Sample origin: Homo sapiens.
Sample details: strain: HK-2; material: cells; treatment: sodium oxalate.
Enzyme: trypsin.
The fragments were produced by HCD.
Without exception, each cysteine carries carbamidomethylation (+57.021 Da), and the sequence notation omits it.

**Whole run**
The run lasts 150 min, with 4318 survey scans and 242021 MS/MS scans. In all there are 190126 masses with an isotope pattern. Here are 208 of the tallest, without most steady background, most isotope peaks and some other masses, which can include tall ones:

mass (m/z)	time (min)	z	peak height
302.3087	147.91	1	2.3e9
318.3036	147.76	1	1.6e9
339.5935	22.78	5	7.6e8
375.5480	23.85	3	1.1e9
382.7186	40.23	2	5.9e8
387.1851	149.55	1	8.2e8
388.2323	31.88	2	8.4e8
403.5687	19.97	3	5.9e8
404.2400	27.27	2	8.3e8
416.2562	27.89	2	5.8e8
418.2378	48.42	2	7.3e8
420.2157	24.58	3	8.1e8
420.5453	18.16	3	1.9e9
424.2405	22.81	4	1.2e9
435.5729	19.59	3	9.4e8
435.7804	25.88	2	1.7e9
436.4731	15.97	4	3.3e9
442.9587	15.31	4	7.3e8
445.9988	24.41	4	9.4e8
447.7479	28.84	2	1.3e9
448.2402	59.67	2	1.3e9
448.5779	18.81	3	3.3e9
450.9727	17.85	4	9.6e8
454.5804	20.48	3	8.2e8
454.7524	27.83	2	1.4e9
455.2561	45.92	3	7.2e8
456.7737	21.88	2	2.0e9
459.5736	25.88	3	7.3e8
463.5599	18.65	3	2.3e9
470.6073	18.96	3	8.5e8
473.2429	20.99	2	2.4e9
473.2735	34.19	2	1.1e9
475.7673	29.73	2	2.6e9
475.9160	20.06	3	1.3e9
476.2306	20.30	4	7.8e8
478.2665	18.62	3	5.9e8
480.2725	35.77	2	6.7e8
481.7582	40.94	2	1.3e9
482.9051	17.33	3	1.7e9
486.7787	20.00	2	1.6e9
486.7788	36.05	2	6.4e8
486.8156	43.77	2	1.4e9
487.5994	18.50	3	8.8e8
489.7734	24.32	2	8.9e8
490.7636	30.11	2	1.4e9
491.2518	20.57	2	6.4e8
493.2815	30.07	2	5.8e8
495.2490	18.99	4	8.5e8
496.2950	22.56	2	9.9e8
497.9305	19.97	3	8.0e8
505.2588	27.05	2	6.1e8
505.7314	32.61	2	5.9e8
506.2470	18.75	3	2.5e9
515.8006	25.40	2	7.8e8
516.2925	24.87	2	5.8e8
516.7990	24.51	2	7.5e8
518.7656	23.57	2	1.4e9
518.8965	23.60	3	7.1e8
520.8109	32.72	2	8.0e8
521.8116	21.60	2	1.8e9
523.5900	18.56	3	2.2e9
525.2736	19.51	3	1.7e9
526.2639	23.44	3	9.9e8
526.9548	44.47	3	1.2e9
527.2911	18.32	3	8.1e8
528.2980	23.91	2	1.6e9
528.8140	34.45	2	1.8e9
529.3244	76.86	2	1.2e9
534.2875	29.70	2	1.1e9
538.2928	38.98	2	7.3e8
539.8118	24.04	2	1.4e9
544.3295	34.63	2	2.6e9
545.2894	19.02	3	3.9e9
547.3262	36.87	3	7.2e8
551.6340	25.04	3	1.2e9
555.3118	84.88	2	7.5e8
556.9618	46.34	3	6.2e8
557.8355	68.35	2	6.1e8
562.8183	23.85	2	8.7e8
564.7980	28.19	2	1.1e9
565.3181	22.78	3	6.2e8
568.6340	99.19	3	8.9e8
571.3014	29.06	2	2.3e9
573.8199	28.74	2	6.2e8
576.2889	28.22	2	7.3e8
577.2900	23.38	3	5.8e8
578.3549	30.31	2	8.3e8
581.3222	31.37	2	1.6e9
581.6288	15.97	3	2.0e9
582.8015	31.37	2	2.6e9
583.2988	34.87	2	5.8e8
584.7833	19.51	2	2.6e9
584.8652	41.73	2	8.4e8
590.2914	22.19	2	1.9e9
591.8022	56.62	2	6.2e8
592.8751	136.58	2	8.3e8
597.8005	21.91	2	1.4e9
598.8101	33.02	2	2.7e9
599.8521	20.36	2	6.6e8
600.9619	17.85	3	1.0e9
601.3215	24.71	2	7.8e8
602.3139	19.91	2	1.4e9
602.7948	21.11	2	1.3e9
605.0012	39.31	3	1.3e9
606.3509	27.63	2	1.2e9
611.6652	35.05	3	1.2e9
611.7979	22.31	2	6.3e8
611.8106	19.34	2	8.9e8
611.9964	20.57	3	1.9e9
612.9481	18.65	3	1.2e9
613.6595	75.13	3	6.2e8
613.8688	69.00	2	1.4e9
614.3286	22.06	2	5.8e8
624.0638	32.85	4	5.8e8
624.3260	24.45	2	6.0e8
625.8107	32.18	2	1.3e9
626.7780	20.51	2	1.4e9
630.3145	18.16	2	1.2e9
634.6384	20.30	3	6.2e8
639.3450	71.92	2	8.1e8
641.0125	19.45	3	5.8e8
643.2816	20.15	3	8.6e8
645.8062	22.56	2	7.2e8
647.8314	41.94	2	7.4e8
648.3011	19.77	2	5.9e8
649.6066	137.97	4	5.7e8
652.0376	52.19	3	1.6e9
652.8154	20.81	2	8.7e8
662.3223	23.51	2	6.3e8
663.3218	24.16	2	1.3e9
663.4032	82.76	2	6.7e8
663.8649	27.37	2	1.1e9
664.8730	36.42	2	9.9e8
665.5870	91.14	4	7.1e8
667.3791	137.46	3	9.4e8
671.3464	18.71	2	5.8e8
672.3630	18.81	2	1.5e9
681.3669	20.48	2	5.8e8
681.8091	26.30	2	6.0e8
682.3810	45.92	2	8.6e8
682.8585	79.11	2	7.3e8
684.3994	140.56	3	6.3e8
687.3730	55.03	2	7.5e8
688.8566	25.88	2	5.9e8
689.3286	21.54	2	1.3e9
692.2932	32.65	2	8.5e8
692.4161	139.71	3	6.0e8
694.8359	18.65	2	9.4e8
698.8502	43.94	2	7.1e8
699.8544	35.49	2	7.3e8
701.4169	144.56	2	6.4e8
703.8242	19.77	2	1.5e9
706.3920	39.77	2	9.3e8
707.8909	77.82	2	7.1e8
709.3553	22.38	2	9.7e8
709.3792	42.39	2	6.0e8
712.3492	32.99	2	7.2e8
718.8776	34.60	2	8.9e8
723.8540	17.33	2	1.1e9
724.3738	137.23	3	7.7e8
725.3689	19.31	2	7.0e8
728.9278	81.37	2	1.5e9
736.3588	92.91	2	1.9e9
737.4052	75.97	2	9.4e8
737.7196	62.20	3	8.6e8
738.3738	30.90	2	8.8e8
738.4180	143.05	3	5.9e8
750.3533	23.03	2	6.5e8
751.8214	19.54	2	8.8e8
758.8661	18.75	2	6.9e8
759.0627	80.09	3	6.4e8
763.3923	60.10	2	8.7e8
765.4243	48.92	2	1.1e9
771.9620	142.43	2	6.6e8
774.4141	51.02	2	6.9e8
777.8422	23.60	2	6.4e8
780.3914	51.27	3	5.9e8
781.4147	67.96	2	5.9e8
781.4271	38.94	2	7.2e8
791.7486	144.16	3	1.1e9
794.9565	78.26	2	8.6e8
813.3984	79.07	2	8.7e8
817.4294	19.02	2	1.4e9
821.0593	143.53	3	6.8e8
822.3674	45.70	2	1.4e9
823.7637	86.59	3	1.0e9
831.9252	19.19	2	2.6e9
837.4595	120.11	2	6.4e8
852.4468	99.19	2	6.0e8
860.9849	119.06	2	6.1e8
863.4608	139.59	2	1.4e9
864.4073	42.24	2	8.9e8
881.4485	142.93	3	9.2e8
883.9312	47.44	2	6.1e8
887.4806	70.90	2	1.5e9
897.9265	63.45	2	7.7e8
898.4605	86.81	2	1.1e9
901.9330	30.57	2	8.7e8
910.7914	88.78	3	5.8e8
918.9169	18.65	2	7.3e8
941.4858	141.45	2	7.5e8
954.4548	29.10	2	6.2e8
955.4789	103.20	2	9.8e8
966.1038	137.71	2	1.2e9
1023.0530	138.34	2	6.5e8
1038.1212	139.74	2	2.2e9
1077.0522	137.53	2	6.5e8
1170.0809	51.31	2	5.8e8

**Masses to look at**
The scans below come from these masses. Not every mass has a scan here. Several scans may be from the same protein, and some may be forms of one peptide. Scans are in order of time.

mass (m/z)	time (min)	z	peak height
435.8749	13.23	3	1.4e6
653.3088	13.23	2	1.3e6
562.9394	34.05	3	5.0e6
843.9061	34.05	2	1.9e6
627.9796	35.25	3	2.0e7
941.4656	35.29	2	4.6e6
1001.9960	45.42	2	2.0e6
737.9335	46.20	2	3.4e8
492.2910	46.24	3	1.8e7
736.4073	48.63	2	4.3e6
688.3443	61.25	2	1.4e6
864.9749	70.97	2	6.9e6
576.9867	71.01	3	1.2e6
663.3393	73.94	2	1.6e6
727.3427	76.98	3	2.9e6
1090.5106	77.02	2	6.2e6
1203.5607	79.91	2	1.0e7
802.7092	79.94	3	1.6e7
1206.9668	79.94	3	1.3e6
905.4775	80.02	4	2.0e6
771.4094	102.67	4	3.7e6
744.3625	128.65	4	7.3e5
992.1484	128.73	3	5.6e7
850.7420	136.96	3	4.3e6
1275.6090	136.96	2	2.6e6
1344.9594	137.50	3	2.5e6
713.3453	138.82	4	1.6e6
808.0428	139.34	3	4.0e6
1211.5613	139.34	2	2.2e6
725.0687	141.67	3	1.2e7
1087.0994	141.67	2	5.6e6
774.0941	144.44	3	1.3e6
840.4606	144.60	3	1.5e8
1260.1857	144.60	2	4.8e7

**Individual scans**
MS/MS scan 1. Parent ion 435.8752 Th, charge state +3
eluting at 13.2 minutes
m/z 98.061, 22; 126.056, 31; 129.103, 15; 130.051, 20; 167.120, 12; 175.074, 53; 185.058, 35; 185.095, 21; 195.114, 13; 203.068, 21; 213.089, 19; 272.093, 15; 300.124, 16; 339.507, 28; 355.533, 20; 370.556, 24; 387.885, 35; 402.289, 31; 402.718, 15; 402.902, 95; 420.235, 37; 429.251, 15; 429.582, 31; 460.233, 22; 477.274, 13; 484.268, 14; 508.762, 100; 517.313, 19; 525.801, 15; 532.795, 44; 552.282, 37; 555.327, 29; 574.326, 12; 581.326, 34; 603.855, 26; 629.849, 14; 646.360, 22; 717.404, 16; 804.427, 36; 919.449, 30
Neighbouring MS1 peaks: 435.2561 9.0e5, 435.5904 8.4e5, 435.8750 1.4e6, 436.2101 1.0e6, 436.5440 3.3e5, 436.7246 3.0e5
Match: DSSPDSAEDVRK, high
Protein: Alpha-2-HS-glycoprotein (AHSG, P12763, Bos taurus), a common contaminant
Matched peaks: 402.289 [y3]; 517.313 [y4]; 646.360 [y5]; 717.404 [y6]; 804.427 [y7]; 402.718 [y7^2+]; 919.449 [y8]; 460.233 [y8^2+]; 508.762 [y9^2+]; 339.507 [y9^3+]; 552.282 [y10^2+]; 203.068 [b2]; 129.103 [y1-H2O]; 185.058 [b2-H2O]; 272.093 [b3-H2O]; 175.074 [a2]; 300.124 [internal SPD]

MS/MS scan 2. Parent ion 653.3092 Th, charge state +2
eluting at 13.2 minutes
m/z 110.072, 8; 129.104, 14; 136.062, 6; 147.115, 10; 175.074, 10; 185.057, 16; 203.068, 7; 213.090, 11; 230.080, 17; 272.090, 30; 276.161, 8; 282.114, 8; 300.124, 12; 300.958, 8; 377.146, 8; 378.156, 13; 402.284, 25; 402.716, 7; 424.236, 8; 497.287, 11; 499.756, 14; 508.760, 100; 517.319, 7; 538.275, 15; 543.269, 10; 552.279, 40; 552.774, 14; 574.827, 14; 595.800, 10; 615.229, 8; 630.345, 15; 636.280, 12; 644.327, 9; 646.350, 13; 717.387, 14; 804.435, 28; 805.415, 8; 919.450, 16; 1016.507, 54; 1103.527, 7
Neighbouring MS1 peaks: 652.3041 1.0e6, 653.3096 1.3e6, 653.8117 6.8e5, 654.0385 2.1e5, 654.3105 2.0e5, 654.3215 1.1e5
Same neutral mass as scan 1, in a different charge state and at about the same time. Recurring here: scan 1's y4, y5, y6, y7, y7^2+, y8, y9^2+ and y10^2+.
Match: DSSPDSAEDVRK, high
Protein: Alpha-2-HS-glycoprotein (AHSG, P12763, Bos taurus), a common contaminant
Matched peaks: 147.115 [y1]; 402.284 [y3]; 517.319 [y4]; 646.350 [y5]; 717.387 [y6]; 804.435 [y7]; 402.716 [y7^2+]; 919.450 [y8]; 1016.507 [y9]; 508.760 [y9^2+]; 1103.527 [y10]; 552.279 [y10^2+]; 595.800 [y11^2+]; 203.068 [b2]; 129.104 [y1-H2O]; 499.756 [y9-H2O^2+]; 543.269 [y10-H2O^2+]; 185.057 [b2-H2O]; 272.090 [b3-H2O]; 175.074 [a2]; 213.090 [internal PD]; 615.229 [internal PDSAED]

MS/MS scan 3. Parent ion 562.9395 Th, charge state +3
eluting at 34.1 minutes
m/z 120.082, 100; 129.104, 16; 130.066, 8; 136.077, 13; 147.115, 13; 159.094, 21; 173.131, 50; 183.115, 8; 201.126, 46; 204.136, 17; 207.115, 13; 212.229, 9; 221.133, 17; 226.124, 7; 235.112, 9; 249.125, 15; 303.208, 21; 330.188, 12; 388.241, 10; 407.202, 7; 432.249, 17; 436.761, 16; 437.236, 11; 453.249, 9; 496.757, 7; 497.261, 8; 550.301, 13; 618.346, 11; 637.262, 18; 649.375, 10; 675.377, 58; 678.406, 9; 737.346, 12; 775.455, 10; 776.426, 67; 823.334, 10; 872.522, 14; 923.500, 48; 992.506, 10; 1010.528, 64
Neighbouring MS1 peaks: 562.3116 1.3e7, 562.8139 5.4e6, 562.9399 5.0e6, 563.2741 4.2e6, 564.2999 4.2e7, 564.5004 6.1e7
Match: IEHGIVTNWDDMEK, fairly high
Protein: Actin, cytoplasmic 2 (ACTG1, P63261) (or a close relative)
Matched peaks: 147.115 [y1]; 407.202 [y3]; 637.262 [y5]; 823.334 [y6]; 550.301 [b5]; 649.375 [b6]; 129.104 [y1-H2O]; 130.066 [y2-NH3^2+]; 159.094 [immonium W]

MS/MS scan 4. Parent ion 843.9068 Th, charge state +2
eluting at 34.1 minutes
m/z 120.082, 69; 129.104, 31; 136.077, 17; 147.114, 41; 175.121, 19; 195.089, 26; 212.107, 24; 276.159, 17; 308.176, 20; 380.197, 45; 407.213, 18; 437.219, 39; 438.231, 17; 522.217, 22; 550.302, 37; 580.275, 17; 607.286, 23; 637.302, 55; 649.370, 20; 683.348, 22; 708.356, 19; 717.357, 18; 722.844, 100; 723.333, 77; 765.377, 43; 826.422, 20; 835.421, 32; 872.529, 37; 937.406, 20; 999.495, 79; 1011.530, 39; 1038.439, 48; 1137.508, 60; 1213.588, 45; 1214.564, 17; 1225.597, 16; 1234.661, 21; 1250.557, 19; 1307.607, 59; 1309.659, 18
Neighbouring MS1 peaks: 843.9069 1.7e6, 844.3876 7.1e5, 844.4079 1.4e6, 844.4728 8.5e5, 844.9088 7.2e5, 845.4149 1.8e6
Same neutral mass as scan 3, at another charge and at about the same time. Recurring here: that scan's b5, b6 and y1.
Match: IEHGIVTNWDDMEK, high
Protein: Actin, cytoplasmic 2 (ACTG1, P63261) (or a close relative)
Matched peaks: 147.114 [y1]; 276.159 [y2]; 522.217 [y4]; 1038.439 [y8]; 1137.508 [y9]; 1250.557 [y10]; 1307.607 [y11]; 722.844 [y12^2+]; 380.197 [b3]; 437.219 [b4]; 550.302 [b5]; 649.370 [b6]; 129.104 [y1-H2O]; 308.176 [internal HGI]

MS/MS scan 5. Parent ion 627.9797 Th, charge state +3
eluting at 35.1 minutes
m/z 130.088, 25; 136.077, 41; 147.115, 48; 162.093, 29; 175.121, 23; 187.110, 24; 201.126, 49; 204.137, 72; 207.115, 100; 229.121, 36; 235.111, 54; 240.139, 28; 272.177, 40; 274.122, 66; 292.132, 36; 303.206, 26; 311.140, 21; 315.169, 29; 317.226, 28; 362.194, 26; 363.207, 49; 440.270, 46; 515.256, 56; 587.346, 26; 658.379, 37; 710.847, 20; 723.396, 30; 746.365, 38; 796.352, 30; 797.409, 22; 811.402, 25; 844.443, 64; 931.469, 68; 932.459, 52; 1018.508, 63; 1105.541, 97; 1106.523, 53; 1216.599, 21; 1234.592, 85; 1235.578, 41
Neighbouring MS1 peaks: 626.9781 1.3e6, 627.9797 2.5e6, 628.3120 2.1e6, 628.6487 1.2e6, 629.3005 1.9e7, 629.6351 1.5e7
Match: FSGVASVESSSGEAFHVGK, high
Protein: Alpha-2-HS-glycoprotein (AHSG, P12763, Bos taurus), a common contaminant
Matched peaks: 147.115 [y1]; 204.137 [y2]; 303.206 [y3]; 440.270 [y4]; 587.346 [y5]; 658.379 [y6]; 844.443 [y8]; 931.469 [y9]; 1018.508 [y10]; 1105.541 [y11]; 1234.592 [y12]; 710.847 [y14^2+]; 746.365 [y15^2+]; 235.111 [b2]; 292.132 [b3]; 130.088 [y1-NH3]; 187.110 [y2-NH3]; 274.122 [b3-H2O]; 207.115 [a2]; 201.126 [internal VE-CO]; 229.121 [internal VE]; 315.169 [internal SGVA]

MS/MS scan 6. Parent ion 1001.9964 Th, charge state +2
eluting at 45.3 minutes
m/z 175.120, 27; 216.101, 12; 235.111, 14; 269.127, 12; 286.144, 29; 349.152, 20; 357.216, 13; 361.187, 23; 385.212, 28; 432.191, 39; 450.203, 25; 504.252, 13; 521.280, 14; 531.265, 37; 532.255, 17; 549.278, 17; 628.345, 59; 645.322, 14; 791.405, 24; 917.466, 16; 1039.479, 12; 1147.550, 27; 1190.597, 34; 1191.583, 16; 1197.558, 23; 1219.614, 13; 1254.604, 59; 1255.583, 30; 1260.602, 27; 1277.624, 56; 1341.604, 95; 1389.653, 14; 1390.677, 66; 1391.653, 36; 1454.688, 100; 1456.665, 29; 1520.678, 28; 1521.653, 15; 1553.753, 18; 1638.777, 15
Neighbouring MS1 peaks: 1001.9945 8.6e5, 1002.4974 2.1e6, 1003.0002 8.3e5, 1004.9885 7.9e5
Match: YANTVLSGGTTM[Oxidation]YPGIADR, high
Protein: Actin, cytoplasmic 2 (ACTG1, P63261) (or a close relative)
Matched peaks: 175.120 [y1]; 361.187 [y3]; 628.345 [y6]; 791.405 [y7]; 1039.479 [y9]; 1197.558 [y11]; 1341.604 [y13]; 1454.688 [y14]; 1553.753 [y15]; 235.111 [b2]; 349.152 [b3]; 450.203 [b4]; 432.191 [b4-H2O]; 531.265 [b5-H2O]; 645.322 [b6-NH3]; 357.216 [internal VLSG]

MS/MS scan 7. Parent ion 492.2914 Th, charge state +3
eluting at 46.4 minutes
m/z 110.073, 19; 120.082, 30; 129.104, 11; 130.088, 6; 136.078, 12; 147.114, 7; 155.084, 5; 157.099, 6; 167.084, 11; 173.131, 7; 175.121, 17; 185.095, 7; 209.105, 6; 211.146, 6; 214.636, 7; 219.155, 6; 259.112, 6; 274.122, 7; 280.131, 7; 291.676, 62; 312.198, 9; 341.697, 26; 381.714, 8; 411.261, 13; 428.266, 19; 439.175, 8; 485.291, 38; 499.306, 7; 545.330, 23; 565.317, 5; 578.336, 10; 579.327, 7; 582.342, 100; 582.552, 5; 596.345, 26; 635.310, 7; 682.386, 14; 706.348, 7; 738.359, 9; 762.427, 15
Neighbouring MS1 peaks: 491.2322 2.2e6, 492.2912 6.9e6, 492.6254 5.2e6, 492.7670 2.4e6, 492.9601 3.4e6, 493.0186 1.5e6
Match: TPIVGQPSIPGGPVR, high
Protein: Alpha-2-HS-glycoprotein (AHSG, P12763, Bos taurus), a common contaminant
Matched peaks: 175.121 [y1]; 428.266 [y4]; 214.636 [y4^2+]; 485.291 [y5]; 582.342 [y6]; 291.676 [y6^2+]; 312.198 [b3]; 411.261 [b4]; 596.345 [b6]; 565.317 [y6-NH3]; 578.336 [b6-H2O]; 579.327 [b6-NH3]; 762.427 [b8-H2O]; 129.104 [internal VG-CO]; 155.084 [internal PG]; 157.099 [internal VG]; 167.084 [internal PS-H2O]; 185.095 [internal PS]; 211.146 [internal PI]

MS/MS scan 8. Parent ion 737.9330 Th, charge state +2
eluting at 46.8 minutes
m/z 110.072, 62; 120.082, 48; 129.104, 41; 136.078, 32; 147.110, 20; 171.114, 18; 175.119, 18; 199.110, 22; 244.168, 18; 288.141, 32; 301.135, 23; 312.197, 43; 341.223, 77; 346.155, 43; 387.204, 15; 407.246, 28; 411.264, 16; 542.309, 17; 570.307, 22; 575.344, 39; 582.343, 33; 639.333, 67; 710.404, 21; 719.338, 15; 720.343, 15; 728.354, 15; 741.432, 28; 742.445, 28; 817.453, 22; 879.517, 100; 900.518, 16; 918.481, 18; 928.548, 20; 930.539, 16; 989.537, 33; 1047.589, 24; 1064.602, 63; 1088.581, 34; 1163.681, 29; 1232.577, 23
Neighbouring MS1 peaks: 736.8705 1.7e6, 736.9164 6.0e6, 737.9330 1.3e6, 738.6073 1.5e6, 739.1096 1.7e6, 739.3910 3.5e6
Same neutral mass as scan 7, in a different charge state and at about the same time. Shared peaks include that scan's b3, b4, y1 and y6.
Match: TPIVGQPSIPGGPVR, high
Protein: Alpha-2-HS-glycoprotein (AHSG, P12763, Bos taurus), a common contaminant
Matched peaks: 175.119 [y1]; 582.343 [y6]; 879.517 [y9]; 1064.602 [y11]; 1163.681 [y12]; 199.110 [b2]; 312.197 [b3]; 411.264 [b4]; 1047.589 [b11]; 171.114 [a2]

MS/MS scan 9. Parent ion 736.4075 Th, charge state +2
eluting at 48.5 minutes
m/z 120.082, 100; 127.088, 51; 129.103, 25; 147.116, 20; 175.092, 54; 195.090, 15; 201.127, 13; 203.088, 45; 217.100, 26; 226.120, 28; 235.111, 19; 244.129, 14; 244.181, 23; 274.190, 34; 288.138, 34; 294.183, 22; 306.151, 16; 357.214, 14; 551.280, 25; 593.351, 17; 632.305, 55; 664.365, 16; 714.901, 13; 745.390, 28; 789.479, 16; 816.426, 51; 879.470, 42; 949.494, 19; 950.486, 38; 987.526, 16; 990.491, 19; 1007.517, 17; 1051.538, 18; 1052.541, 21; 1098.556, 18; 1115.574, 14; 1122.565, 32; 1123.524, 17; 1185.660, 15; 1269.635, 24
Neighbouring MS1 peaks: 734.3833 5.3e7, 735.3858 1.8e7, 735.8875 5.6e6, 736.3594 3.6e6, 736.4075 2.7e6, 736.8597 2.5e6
Match: GSVIQK[Carbamyl]ALGGEDVR, fairly high
Protein: Alpha-2-HS-glycoprotein (AHSG, P12763, Bos taurus), a common contaminant
Matched peaks: 274.190 [y2]; 632.305 [y6]; 745.390 [y7]; 816.426 [y8]; 987.526 [y9]; 1115.574 [y10]; 664.365 [y12^2+]; 244.129 [b3]; 357.214 [b4]; 1098.556 [y10-NH3]; 226.120 [b3-H2O]

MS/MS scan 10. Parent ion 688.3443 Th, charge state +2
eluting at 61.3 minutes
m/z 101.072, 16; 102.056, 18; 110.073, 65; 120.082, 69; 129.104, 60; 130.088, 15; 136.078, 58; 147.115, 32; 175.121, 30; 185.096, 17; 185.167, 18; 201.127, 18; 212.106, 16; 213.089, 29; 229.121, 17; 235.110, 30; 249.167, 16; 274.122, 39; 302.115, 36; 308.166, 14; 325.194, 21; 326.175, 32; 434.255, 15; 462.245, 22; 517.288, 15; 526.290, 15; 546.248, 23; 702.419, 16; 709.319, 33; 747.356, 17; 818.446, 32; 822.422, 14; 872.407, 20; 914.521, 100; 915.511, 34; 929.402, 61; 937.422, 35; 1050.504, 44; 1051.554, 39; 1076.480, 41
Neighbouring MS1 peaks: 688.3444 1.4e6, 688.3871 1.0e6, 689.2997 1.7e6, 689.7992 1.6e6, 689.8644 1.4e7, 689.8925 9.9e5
Match: DPILCDCILEK, medium
Protein: Eukaryotic translation initiation factor 2D (EIF2D, P41214), if the peptide is right
Matched peaks: 147.115 [y1]; 937.422 [y7]; 1050.504 [y8]; 213.089 [b2]; 326.175 [b3]; 129.104 [y1-H2O]; 130.088 [y1-NH3]; 308.166 [b3-H2O]; 185.096 [a2]; 102.056 [immonium E]

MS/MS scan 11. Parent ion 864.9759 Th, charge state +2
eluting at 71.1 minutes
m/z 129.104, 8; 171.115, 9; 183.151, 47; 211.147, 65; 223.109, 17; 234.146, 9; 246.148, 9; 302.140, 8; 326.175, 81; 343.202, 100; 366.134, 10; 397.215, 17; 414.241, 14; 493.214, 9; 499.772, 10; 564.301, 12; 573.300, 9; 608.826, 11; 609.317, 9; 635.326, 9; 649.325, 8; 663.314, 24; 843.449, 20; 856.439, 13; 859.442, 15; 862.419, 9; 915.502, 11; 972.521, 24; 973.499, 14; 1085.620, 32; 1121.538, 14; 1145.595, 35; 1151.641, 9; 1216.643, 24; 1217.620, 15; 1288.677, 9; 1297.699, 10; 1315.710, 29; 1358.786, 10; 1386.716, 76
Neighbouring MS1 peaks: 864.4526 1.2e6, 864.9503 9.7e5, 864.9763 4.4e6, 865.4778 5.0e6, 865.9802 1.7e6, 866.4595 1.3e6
Match: VAPEEHPVLLTEAPLN, high
Protein: Actin, cytoplasmic 2 (ACTG1, P63261) (or a close relative)
Matched peaks: 246.148 [y2]; 343.202 [y3]; 414.241 [y4]; 171.115 [b2]; 397.215 [b4]; 663.314 [b6]; 859.442 [b8]; 972.521 [b9]; 1085.620 [b10]; 1315.710 [b12]; 326.175 [y3-NH3]; 1297.699 [b12-H2O]; 635.326 [a6]; 183.151 [internal PL-CO]; 211.147 [internal PL]; 302.140 [internal TEA]; 493.214 [internal PEEH]

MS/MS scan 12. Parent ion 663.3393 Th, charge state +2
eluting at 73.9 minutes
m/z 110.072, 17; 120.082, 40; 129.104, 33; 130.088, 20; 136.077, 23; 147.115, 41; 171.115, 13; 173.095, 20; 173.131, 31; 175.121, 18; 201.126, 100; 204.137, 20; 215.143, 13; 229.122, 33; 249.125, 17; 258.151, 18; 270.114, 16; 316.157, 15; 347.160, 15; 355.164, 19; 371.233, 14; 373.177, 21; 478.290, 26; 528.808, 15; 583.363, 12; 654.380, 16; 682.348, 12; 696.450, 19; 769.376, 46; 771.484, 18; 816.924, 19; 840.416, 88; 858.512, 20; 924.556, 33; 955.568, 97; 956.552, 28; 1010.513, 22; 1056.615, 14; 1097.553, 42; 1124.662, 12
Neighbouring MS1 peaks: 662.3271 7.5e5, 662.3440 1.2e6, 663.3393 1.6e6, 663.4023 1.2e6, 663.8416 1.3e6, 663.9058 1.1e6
Match: DISGIASCVFTR, high
Protein: Lethal(2) giant larvae protein homolog 1 (LLGL1, Q15334)
Matched peaks: 175.121 [y1]; 682.348 [y5]; 769.376 [y6]; 840.416 [y7]; 1010.513 [y9]; 1097.553 [y10]; 229.122 [b2]; 316.157 [b3]; 373.177 [b4]; 355.164 [b4-H2O]; 201.126 [a2]; 171.115 [internal GI]; 249.125 [internal FT]; 371.233 [internal ISGI]; 120.082 [immonium F]

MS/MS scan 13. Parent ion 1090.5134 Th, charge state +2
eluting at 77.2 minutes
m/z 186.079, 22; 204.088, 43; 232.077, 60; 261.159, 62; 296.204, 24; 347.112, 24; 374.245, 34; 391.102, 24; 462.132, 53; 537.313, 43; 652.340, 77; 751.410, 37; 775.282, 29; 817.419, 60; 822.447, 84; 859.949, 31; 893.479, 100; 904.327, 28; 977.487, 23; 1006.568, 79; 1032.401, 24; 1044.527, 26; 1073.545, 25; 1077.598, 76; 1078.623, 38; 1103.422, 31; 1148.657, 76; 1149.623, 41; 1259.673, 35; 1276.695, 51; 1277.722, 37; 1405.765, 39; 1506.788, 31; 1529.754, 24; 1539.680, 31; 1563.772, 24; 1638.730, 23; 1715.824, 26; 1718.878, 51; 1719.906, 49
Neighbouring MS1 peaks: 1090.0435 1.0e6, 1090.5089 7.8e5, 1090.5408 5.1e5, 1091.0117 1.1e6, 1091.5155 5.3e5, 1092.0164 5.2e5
Match: ACDDPDTEQAALAAVDYINK, high
Protein: Alpha-2-HS-glycoprotein (AHSG, P12763, Bos taurus), a common contaminant
Matched peaks: 261.159 [y2]; 374.245 [y3]; 537.313 [y4]; 652.340 [y5]; 751.410 [y6]; 822.447 [y7]; 893.479 [y8]; 1006.568 [y9]; 1077.598 [y10]; 1148.657 [y11]; 1276.695 [y12]; 1405.765 [y13]; 1506.788 [y14]; 1718.878 [y16]; 859.949 [y16^2+]; 232.077 [b2]; 347.112 [b3]; 462.132 [b4]; 904.327 [b8]; 1103.422 [b10]; 1259.673 [y12-NH3]

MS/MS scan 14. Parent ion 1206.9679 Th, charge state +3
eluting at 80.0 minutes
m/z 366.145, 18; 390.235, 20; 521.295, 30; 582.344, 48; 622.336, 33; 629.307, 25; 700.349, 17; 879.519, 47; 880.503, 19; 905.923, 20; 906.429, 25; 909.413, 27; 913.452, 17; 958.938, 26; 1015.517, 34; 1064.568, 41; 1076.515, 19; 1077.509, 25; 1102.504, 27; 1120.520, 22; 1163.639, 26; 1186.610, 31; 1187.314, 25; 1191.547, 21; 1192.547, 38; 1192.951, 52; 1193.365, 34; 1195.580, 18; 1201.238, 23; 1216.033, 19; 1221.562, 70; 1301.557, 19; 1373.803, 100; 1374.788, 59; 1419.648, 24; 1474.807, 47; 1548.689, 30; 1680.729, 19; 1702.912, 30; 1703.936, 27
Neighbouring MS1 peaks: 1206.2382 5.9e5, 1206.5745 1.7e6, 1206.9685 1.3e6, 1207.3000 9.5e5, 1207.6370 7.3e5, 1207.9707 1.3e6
Match: HTFSGVASVESSSGEAFHVGK[Carbamyl]TPIVGQPSIPGGPVR, very low
Protein: Alpha-2-HS-glycoprotein (AHSG, P12763, Bos taurus), a common contaminant, if the peptide is right
Matched peaks: 582.344 [y6]; 879.519 [y9]; 1064.568 [y11]; 1163.639 [y12]; 1373.803 [y14]; 629.307 [b6]; 700.349 [b7]; 1102.504 [b11]; 1680.729 [b17]; 909.413 [b18^2+]; 958.938 [b19^2+]

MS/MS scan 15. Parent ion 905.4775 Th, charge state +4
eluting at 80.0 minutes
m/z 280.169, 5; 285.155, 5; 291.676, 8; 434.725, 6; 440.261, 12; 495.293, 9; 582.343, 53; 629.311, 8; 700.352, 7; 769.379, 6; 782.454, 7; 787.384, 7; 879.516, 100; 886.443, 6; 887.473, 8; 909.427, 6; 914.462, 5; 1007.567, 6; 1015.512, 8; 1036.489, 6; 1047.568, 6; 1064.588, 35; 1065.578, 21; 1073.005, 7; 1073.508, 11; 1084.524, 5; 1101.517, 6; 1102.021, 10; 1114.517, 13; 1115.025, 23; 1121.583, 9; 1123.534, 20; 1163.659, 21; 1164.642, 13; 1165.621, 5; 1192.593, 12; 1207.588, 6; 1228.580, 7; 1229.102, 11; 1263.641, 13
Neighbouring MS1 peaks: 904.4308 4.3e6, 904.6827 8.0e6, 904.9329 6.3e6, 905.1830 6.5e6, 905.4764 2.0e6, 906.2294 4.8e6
Match: HTFSGVASVESSSGEAFHVGK[Carbamyl]TPIVGQPSIPGGPVR, very low
Protein: Alpha-2-HS-glycoprotein (AHSG, P12763, Bos taurus), a common contaminant, if the peptide is right
Matched peaks: 582.343 [y6]; 291.676 [y6^2+]; 782.454 [y8]; 879.516 [y9]; 440.261 [y9^2+]; 1007.567 [y10]; 1064.588 [y11]; 1163.659 [y12]; 629.311 [b6]; 700.352 [b7]; 787.384 [b8]; 886.443 [b9]; 909.427 [b18^2+]; 1073.005 [b21^2+]; 1123.534 [b22^2+]; 1228.580 [b24^2+]; 1047.568 [y11-NH3]; 769.379 [b8-H2O]; 434.725 [b9-H2O^2+]; 1084.524 [b11-H2O]; 1114.517 [b22-H2O^2+]; 1115.025 [b22-NH3^2+]; 495.293 [internal PIVGQ]; 1073.508 [b21^2+ isotope]

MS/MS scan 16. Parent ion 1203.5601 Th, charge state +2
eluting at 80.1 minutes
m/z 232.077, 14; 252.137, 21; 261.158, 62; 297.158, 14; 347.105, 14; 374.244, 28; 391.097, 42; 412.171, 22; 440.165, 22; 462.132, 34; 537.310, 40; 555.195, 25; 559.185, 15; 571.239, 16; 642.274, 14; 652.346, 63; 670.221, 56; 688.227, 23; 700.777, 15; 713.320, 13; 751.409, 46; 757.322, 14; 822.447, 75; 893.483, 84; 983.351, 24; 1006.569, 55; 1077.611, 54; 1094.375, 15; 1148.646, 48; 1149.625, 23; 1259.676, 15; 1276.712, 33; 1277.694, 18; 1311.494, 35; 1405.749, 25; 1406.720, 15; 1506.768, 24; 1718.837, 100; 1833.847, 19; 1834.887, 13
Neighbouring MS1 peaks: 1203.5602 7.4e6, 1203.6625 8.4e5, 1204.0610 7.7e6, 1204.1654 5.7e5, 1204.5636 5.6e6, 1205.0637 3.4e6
Compared with scan 13, the neutral mass is about 226.09 Da heavier. The peaks in common include scan 13's y6, y7, y8, y9, y10, y11, y12 and y13. Shifted by that mass: that scan's b4 to 688.227 (b6 here).
Match: EPACDDPDTEQAALAAVDYINK, high
Protein: Alpha-2-HS-glycoprotein (AHSG, P12763, Bos taurus), a common contaminant
Matched peaks: 261.158 [y2]; 374.244 [y3]; 537.310 [y4]; 751.409 [y6]; 822.447 [y7]; 893.483 [y8]; 1006.569 [y9]; 1077.611 [y10]; 1148.646 [y11]; 1276.712 [y12]; 1405.749 [y13]; 688.227 [b6]; 1259.676 [y12-NH3]; 440.165 [b4-H2O]; 555.195 [b5-H2O]; 670.221 [b6-H2O]; 983.351 [b9-H2O]; 1311.494 [b12-H2O]; 232.077 [internal AC]; 347.105 [internal ACD]; 391.097 [internal CDD]; 462.132 [internal ACDD]; 559.185 [internal PACDD]; 571.239 [internal PDTEQ]

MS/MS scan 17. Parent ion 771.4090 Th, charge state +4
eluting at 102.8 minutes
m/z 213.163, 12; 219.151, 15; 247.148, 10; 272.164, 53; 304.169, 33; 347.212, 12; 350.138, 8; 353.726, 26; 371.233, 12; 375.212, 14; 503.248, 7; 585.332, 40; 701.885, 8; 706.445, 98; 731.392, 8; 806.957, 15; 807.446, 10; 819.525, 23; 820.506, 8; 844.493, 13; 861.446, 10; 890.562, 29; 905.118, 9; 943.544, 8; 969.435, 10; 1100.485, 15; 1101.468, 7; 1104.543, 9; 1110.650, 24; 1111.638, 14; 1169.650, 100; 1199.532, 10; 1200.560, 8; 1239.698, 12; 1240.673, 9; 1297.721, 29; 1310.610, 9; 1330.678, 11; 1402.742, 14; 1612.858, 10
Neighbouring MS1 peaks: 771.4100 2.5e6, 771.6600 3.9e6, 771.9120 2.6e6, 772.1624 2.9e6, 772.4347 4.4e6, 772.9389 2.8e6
Match: TGIVMDSGDGVTHTVPIYEGYALPHAILR, fairly high
Protein: Actin, cytoplasmic 2 (ACTG1, P63261) (or a close relative)
Matched peaks: 706.445 [y6]; 353.726 [y6^2+]; 819.525 [y7]; 890.562 [y8]; 1110.650 [y10]; 1239.698 [y11]; 701.885 [y12^2+]; 806.957 [y14^2+]; 272.164 [b3]; 371.233 [b4]; 213.163 [internal IV]; 350.138 [internal YEG]

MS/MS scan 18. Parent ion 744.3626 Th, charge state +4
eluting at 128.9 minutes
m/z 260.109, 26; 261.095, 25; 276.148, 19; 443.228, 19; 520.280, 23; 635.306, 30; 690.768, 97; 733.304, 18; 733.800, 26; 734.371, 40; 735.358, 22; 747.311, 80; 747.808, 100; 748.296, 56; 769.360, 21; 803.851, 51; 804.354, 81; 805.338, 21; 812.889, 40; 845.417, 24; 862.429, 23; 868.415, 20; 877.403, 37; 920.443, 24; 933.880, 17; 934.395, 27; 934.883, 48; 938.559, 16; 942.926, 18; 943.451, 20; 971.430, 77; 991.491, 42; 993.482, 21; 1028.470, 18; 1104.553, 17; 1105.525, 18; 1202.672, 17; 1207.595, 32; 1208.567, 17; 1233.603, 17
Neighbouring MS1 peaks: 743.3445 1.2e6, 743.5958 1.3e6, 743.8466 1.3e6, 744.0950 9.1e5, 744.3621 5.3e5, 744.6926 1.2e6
Match: EALFQPSFLGMESCGIHETTFNSIMK, fairly high
Protein: Actin, cytoplasmic 2 (ACTG1, P63261) (or a close relative)
Matched peaks: 1207.595 [y10]; 769.360 [y13^2+]; 812.889 [y14^2+]; 877.403 [y15^2+]; 942.926 [y16^2+]; 971.430 [y17^2+]; 920.443 [b8]; 804.354 [y14-NH3^2+]; 934.395 [y16-NH3^2+]; 443.228 [b4-H2O]

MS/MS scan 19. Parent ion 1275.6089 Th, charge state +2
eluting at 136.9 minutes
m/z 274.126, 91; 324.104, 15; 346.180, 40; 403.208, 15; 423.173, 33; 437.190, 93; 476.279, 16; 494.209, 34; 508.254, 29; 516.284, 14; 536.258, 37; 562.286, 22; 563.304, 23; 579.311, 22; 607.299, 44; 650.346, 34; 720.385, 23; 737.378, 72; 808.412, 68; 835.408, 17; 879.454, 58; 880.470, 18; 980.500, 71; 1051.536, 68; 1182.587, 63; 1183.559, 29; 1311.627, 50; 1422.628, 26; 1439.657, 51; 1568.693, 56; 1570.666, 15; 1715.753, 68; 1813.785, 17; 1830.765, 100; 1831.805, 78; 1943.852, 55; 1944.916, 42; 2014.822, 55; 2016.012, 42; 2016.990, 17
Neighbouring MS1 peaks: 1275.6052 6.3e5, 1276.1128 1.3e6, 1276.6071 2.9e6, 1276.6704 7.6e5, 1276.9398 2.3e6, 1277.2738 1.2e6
Match: LCYVALDFEQEMATAASSSSLEK, high
Protein: Actin, cytoplasmic 2 (ACTG1, P63261) (or a close relative)
Matched peaks: 476.279 [y4]; 563.304 [y5]; 650.346 [y6]; 737.378 [y7]; 808.412 [y8]; 879.454 [y9]; 980.500 [y10]; 1051.536 [y11]; 1182.587 [y12]; 1311.627 [y13]; 1439.657 [y14]; 1568.693 [y15]; 1715.753 [y16]; 274.126 [b2]; 437.190 [b3]; 536.258 [b4]; 607.299 [b5]; 720.385 [b6]; 835.408 [b7]; 1422.628 [y14-NH3]; 1813.785 [y17-NH3]; 324.104 [internal CY]; 423.173 [internal CYV]; 494.209 [internal CYVA]

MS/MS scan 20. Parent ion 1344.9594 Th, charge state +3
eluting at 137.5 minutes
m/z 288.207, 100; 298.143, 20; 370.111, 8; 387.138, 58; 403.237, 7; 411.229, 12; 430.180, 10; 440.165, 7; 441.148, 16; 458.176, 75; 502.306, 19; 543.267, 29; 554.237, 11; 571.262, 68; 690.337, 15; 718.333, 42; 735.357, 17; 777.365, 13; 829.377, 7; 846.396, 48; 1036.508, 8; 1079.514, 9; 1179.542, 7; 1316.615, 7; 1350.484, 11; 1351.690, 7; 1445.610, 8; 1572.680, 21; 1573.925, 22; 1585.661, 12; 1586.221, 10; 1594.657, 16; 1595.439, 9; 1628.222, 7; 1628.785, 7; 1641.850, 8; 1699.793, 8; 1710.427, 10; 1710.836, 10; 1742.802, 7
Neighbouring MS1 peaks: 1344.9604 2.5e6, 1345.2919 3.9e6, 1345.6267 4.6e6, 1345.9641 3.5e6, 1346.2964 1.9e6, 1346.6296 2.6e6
Match: no reliable match

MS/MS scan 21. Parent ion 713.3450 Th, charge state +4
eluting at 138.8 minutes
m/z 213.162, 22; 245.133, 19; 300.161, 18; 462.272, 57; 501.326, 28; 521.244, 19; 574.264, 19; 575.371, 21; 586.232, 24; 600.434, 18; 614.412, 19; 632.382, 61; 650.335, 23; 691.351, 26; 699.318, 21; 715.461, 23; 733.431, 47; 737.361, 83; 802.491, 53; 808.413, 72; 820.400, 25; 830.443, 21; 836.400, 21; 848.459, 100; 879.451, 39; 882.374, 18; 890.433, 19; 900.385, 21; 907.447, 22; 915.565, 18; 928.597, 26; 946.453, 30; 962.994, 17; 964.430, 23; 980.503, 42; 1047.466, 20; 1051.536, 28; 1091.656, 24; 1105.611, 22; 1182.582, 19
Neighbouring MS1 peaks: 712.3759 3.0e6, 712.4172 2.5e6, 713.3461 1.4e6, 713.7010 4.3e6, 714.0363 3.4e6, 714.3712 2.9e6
Match: EK[Carbamyl]LCYVALDFEQEMATAASSSSLEK, very low
Protein: Actin, cytoplasmic 2 (ACTG1, P63261) (or a close relative), if the peptide is right
Matched peaks: 650.335 [y6]; 737.361 [y7]; 808.413 [y8]; 879.451 [y9]; 980.503 [y10]; 1051.536 [y11]; 1182.582 [y12]; 574.264 [b4]; 836.400 [b6]; 907.447 [b7]; 900.385 [b14^2+]; 890.433 [b7-NH3]

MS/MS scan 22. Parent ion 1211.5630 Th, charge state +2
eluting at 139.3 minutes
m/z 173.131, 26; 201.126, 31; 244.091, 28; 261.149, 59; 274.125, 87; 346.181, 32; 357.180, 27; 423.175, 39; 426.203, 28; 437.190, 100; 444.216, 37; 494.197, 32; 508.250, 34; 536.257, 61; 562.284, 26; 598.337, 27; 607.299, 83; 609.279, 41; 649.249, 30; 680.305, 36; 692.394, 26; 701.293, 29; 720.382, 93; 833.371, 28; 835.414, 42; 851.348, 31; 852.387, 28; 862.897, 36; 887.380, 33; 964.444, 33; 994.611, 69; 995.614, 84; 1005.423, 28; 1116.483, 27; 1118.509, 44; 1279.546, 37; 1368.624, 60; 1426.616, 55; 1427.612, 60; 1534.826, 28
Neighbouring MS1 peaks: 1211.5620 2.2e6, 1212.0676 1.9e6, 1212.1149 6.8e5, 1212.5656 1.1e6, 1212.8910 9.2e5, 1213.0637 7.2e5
Against scan 19, this peptide measures about 128.09 Da lighter. The peaks in common include that scan's b2, b3, b4, b5, b6 and b7. Shifted by that mass: scan 19's y7 to 609.279 (y6 here), y8 to 680.305 (y7 here).
Match: LCYVALDFEQEMATAASSSSLE, high
Protein: Actin, cytoplasmic 2 (ACTG1, P63261) (or a close relative)
Matched peaks: 261.149 [y2]; 609.279 [y6]; 680.305 [y7]; 852.387 [y9]; 274.125 [b2]; 437.190 [b3]; 536.257 [b4]; 607.299 [b5]; 720.382 [b6]; 835.414 [b7]; 1368.624 [b11]; 173.131 [internal SL-CO]; 201.126 [internal SL]; 423.175 [internal CYV]

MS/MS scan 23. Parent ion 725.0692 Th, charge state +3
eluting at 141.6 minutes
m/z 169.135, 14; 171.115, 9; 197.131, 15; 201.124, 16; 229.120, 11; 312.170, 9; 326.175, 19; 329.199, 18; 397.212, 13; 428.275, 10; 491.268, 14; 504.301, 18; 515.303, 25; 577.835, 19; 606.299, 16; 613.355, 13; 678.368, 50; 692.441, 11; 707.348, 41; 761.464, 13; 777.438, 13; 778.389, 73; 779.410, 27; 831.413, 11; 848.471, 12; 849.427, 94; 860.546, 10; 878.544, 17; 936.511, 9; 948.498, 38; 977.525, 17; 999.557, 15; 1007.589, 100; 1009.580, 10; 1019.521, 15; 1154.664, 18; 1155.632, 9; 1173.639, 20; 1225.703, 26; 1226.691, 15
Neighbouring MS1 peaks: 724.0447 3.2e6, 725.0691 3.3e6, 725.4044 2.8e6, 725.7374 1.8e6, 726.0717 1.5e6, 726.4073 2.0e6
Match: VPLPVSVSVEFAVAATDCIAK, high
Protein: Alpha-2-HS-glycoprotein (AHSG, P12763, Bos taurus), a common contaminant
Matched peaks: 491.268 [y4]; 606.299 [y5]; 707.348 [y6]; 778.389 [y7]; 849.427 [y8]; 948.498 [y9]; 1019.521 [y10]; 197.131 [b2]; 692.441 [b7]; 878.544 [b9]; 1007.589 [b10]; 1154.664 [b11]; 1225.703 [b12]; 201.124 [y2-NH3]; 831.413 [y8-H2O]; 761.464 [b8-H2O]; 860.546 [b9-H2O]; 169.135 [a2]; 171.115 [internal AV]; 229.120 [internal VE]

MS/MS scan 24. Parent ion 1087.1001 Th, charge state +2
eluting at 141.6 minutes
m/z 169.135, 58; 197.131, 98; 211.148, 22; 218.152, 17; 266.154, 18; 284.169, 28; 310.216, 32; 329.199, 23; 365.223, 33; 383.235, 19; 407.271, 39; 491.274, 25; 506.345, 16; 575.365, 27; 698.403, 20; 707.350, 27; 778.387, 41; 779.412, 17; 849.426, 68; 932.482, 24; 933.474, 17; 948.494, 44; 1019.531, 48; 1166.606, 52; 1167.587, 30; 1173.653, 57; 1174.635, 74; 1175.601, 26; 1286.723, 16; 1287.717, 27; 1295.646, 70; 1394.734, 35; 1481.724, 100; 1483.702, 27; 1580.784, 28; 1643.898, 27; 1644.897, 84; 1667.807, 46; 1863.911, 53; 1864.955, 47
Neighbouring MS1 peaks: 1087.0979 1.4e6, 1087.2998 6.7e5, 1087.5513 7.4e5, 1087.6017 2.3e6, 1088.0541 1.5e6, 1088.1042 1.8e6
The same neutral mass as scan 23, in a different charge state and at about the same time. The peaks in common include scan 23's b2, y4, y6, y7, y8, y9 and y10.
Match: VPLPVSVSVEFAVAATDCIAK, high
Protein: Alpha-2-HS-glycoprotein (AHSG, P12763, Bos taurus), a common contaminant
Matched peaks: 218.152 [y2]; 491.274 [y4]; 707.350 [y6]; 778.387 [y7]; 849.426 [y8]; 948.494 [y9]; 1019.531 [y10]; 1166.606 [y11]; 1295.646 [y12]; 1394.734 [y13]; 932.482 [y18^2+]; 197.131 [b2]; 310.216 [b3]; 407.271 [b4]; 506.345 [b5]; 575.365 [b6-H2O]; 169.135 [a2]; 211.148 [internal PL]; 383.235 [internal PVSV]

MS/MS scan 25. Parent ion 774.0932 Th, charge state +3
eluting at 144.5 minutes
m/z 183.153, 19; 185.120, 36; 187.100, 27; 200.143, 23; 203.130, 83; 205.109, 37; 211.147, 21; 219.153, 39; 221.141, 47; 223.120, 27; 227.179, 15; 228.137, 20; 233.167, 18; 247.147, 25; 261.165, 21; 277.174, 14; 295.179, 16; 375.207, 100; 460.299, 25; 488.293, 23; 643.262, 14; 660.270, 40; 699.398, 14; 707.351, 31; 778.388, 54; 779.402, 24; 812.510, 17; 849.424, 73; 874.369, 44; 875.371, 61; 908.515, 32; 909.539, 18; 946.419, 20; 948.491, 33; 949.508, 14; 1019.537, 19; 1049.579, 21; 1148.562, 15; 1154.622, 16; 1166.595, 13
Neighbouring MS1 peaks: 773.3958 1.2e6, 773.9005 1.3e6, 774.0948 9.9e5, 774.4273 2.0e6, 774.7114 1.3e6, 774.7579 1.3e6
Compared with scan 23, this peptide measures about 147.07 Da heavier. Shared peaks include scan 23's y6, y7, y8, y9 and y10.
Match: FVPLPVSVSVEFAVAATDCIAK, fairly high
Protein: Alpha-2-HS-glycoprotein (AHSG, P12763, Bos taurus), a common contaminant
Matched peaks: 707.351 [y6]; 778.388 [y7]; 849.424 [y8]; 948.491 [y9]; 1019.537 [y10]; 1166.595 [y11]; 247.147 [b2]; 200.143 [y2-H2O]; 219.153 [a2]

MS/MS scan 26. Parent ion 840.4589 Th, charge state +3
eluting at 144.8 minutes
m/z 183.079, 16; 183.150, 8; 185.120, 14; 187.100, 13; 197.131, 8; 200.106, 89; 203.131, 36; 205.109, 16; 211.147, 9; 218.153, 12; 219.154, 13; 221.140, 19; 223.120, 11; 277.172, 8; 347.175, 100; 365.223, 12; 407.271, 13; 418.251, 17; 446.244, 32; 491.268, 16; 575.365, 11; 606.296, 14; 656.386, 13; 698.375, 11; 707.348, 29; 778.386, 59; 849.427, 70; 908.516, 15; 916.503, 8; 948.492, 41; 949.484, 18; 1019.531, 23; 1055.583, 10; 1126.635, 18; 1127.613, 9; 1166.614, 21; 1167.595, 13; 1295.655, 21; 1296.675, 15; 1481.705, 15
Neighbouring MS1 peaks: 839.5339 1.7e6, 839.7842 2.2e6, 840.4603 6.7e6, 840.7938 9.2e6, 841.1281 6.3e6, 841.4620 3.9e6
Relative to scan 25, the neutral mass is about 199.10 Da heavier. The peaks in common include that scan's y6, y7, y8, y9, y10 and y11. Shifted by that mass: that scan's b2 to 446.244 (b4 here).
Match: AQFVPLPVSVSVEFAVAATDCIAK, high
Protein: Alpha-2-HS-glycoprotein (AHSG, P12763, Bos taurus), a common contaminant
Matched peaks: 218.153 [y2]; 491.268 [y4]; 606.296 [y5]; 707.348 [y6]; 778.386 [y7]; 849.427 [y8]; 948.492 [y9]; 1019.531 [y10]; 1166.614 [y11]; 1295.655 [y12]; 200.106 [b2]; 347.175 [b3]; 446.244 [b4]; 656.386 [b6]; 183.079 [b2-NH3]; 418.251 [a4]; 183.150 [internal PL-CO]; 197.131 [internal VP]; 211.147 [internal PL]; 407.271 [internal VPLP]

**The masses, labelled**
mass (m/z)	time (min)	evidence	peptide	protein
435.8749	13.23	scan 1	DSSPDSAEDVRK	AHSG of Bos taurus, a contaminant
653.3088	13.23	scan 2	DSSPDSAEDVRK	AHSG of Bos taurus, a contaminant
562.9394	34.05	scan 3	IEHGIVTNWDDMEK	ACTG1 (or a close relative)
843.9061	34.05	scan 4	IEHGIVTNWDDMEK	ACTG1 (or a close relative)
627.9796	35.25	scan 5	FSGVASVESSSGEAFHVGK	AHSG of Bos taurus, a contaminant
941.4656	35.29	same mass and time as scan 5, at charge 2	FSGVASVESSSGEAFHVGK	AHSG of Bos taurus, a contaminant
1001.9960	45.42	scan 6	YANTVLSGGTTM[Oxidation]YPGIADR	ACTG1 (or a close relative)
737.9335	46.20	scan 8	TPIVGQPSIPGGPVR	AHSG of Bos taurus, a contaminant
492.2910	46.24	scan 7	TPIVGQPSIPGGPVR	AHSG of Bos taurus, a contaminant
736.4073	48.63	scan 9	GSVIQK[Carbamyl]ALGGEDVR	AHSG of Bos taurus, a contaminant
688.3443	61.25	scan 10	DPILCDCILEK (uncertain)	EIF2D, if the peptide is right
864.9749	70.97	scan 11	VAPEEHPVLLTEAPLN	ACTG1 (or a close relative)
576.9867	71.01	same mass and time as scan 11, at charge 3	VAPEEHPVLLTEAPLN	ACTG1 (or a close relative)
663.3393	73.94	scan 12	DISGIASCVFTR	LLGL1
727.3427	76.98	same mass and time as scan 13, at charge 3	ACDDPDTEQAALAAVDYINK	AHSG of Bos taurus, a contaminant
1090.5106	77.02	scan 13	ACDDPDTEQAALAAVDYINK	AHSG of Bos taurus, a contaminant
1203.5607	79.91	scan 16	EPACDDPDTEQAALAAVDYINK	AHSG of Bos taurus, a contaminant
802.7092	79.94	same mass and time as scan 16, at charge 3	EPACDDPDTEQAALAAVDYINK	AHSG of Bos taurus, a contaminant
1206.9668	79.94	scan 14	HTFSGVASVESSSGEAFHVGK[Carbamyl]TPIVGQPSIPGGPVR (only a guess)	AHSG of Bos taurus, a contaminant, if the peptide is right
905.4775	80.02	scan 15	HTFSGVASVESSSGEAFHVGK[Carbamyl]TPIVGQPSIPGGPVR (only a guess)	AHSG of Bos taurus, a contaminant, if the peptide is right
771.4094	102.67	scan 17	TGIVMDSGDGVTHTVPIYEGYALPHAILR	ACTG1 (or a close relative)
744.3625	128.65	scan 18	EALFQPSFLGMESCGIHETTFNSIMK	ACTG1 (or a close relative)
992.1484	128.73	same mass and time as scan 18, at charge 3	EALFQPSFLGMESCGIHETTFNSIMK	ACTG1 (or a close relative)
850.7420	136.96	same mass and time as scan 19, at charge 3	LCYVALDFEQEMATAASSSSLEK	ACTG1 (or a close relative)
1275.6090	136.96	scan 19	LCYVALDFEQEMATAASSSSLEK	ACTG1 (or a close relative)
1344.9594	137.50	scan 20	unknown	-
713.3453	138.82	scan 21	EK[Carbamyl]LCYVALDFEQEMATAASSSSLEK (only a guess)	ACTG1 (or a close relative), if the peptide is right
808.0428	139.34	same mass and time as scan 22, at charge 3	LCYVALDFEQEMATAASSSSLE	ACTG1 (or a close relative)
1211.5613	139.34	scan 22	LCYVALDFEQEMATAASSSSLE	ACTG1 (or a close relative)
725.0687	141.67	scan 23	VPLPVSVSVEFAVAATDCIAK	AHSG of Bos taurus, a contaminant
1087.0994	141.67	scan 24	VPLPVSVSVEFAVAATDCIAK	AHSG of Bos taurus, a contaminant
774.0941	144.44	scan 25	FVPLPVSVSVEFAVAATDCIAK	AHSG of Bos taurus, a contaminant
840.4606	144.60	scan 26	AQFVPLPVSVSVEFAVAATDCIAK	AHSG of Bos taurus, a contaminant
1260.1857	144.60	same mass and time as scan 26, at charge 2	AQFVPLPVSVSVEFAVAATDCIAK	AHSG of Bos taurus, a contaminant

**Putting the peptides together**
- Scans 1, 2, 5, 7, 8, 9, 13, 16, 23, 24, 25 and 26: 9 peptides of Alpha-2-HS-glycoprotein (AHSG, P12763, Bos taurus), a common contaminant. These scans cover residues 29-50, 133-144, 188-211, 232-245 and 315-348 of its 359 residues. Scans 14 and 15 may belong here too.
- Scans 3, 4, 6, 11, 17, 18, 19 and 22: 7 peptides of Actin, cytoplasmic 2 (ACTG1, P63261). These scans cover residues 71-84, 96-111, 149-177, 216-238, 259-284 and 294-312 of its 375 residues. Each could also come from a close relative. Scan 21 may belong here too.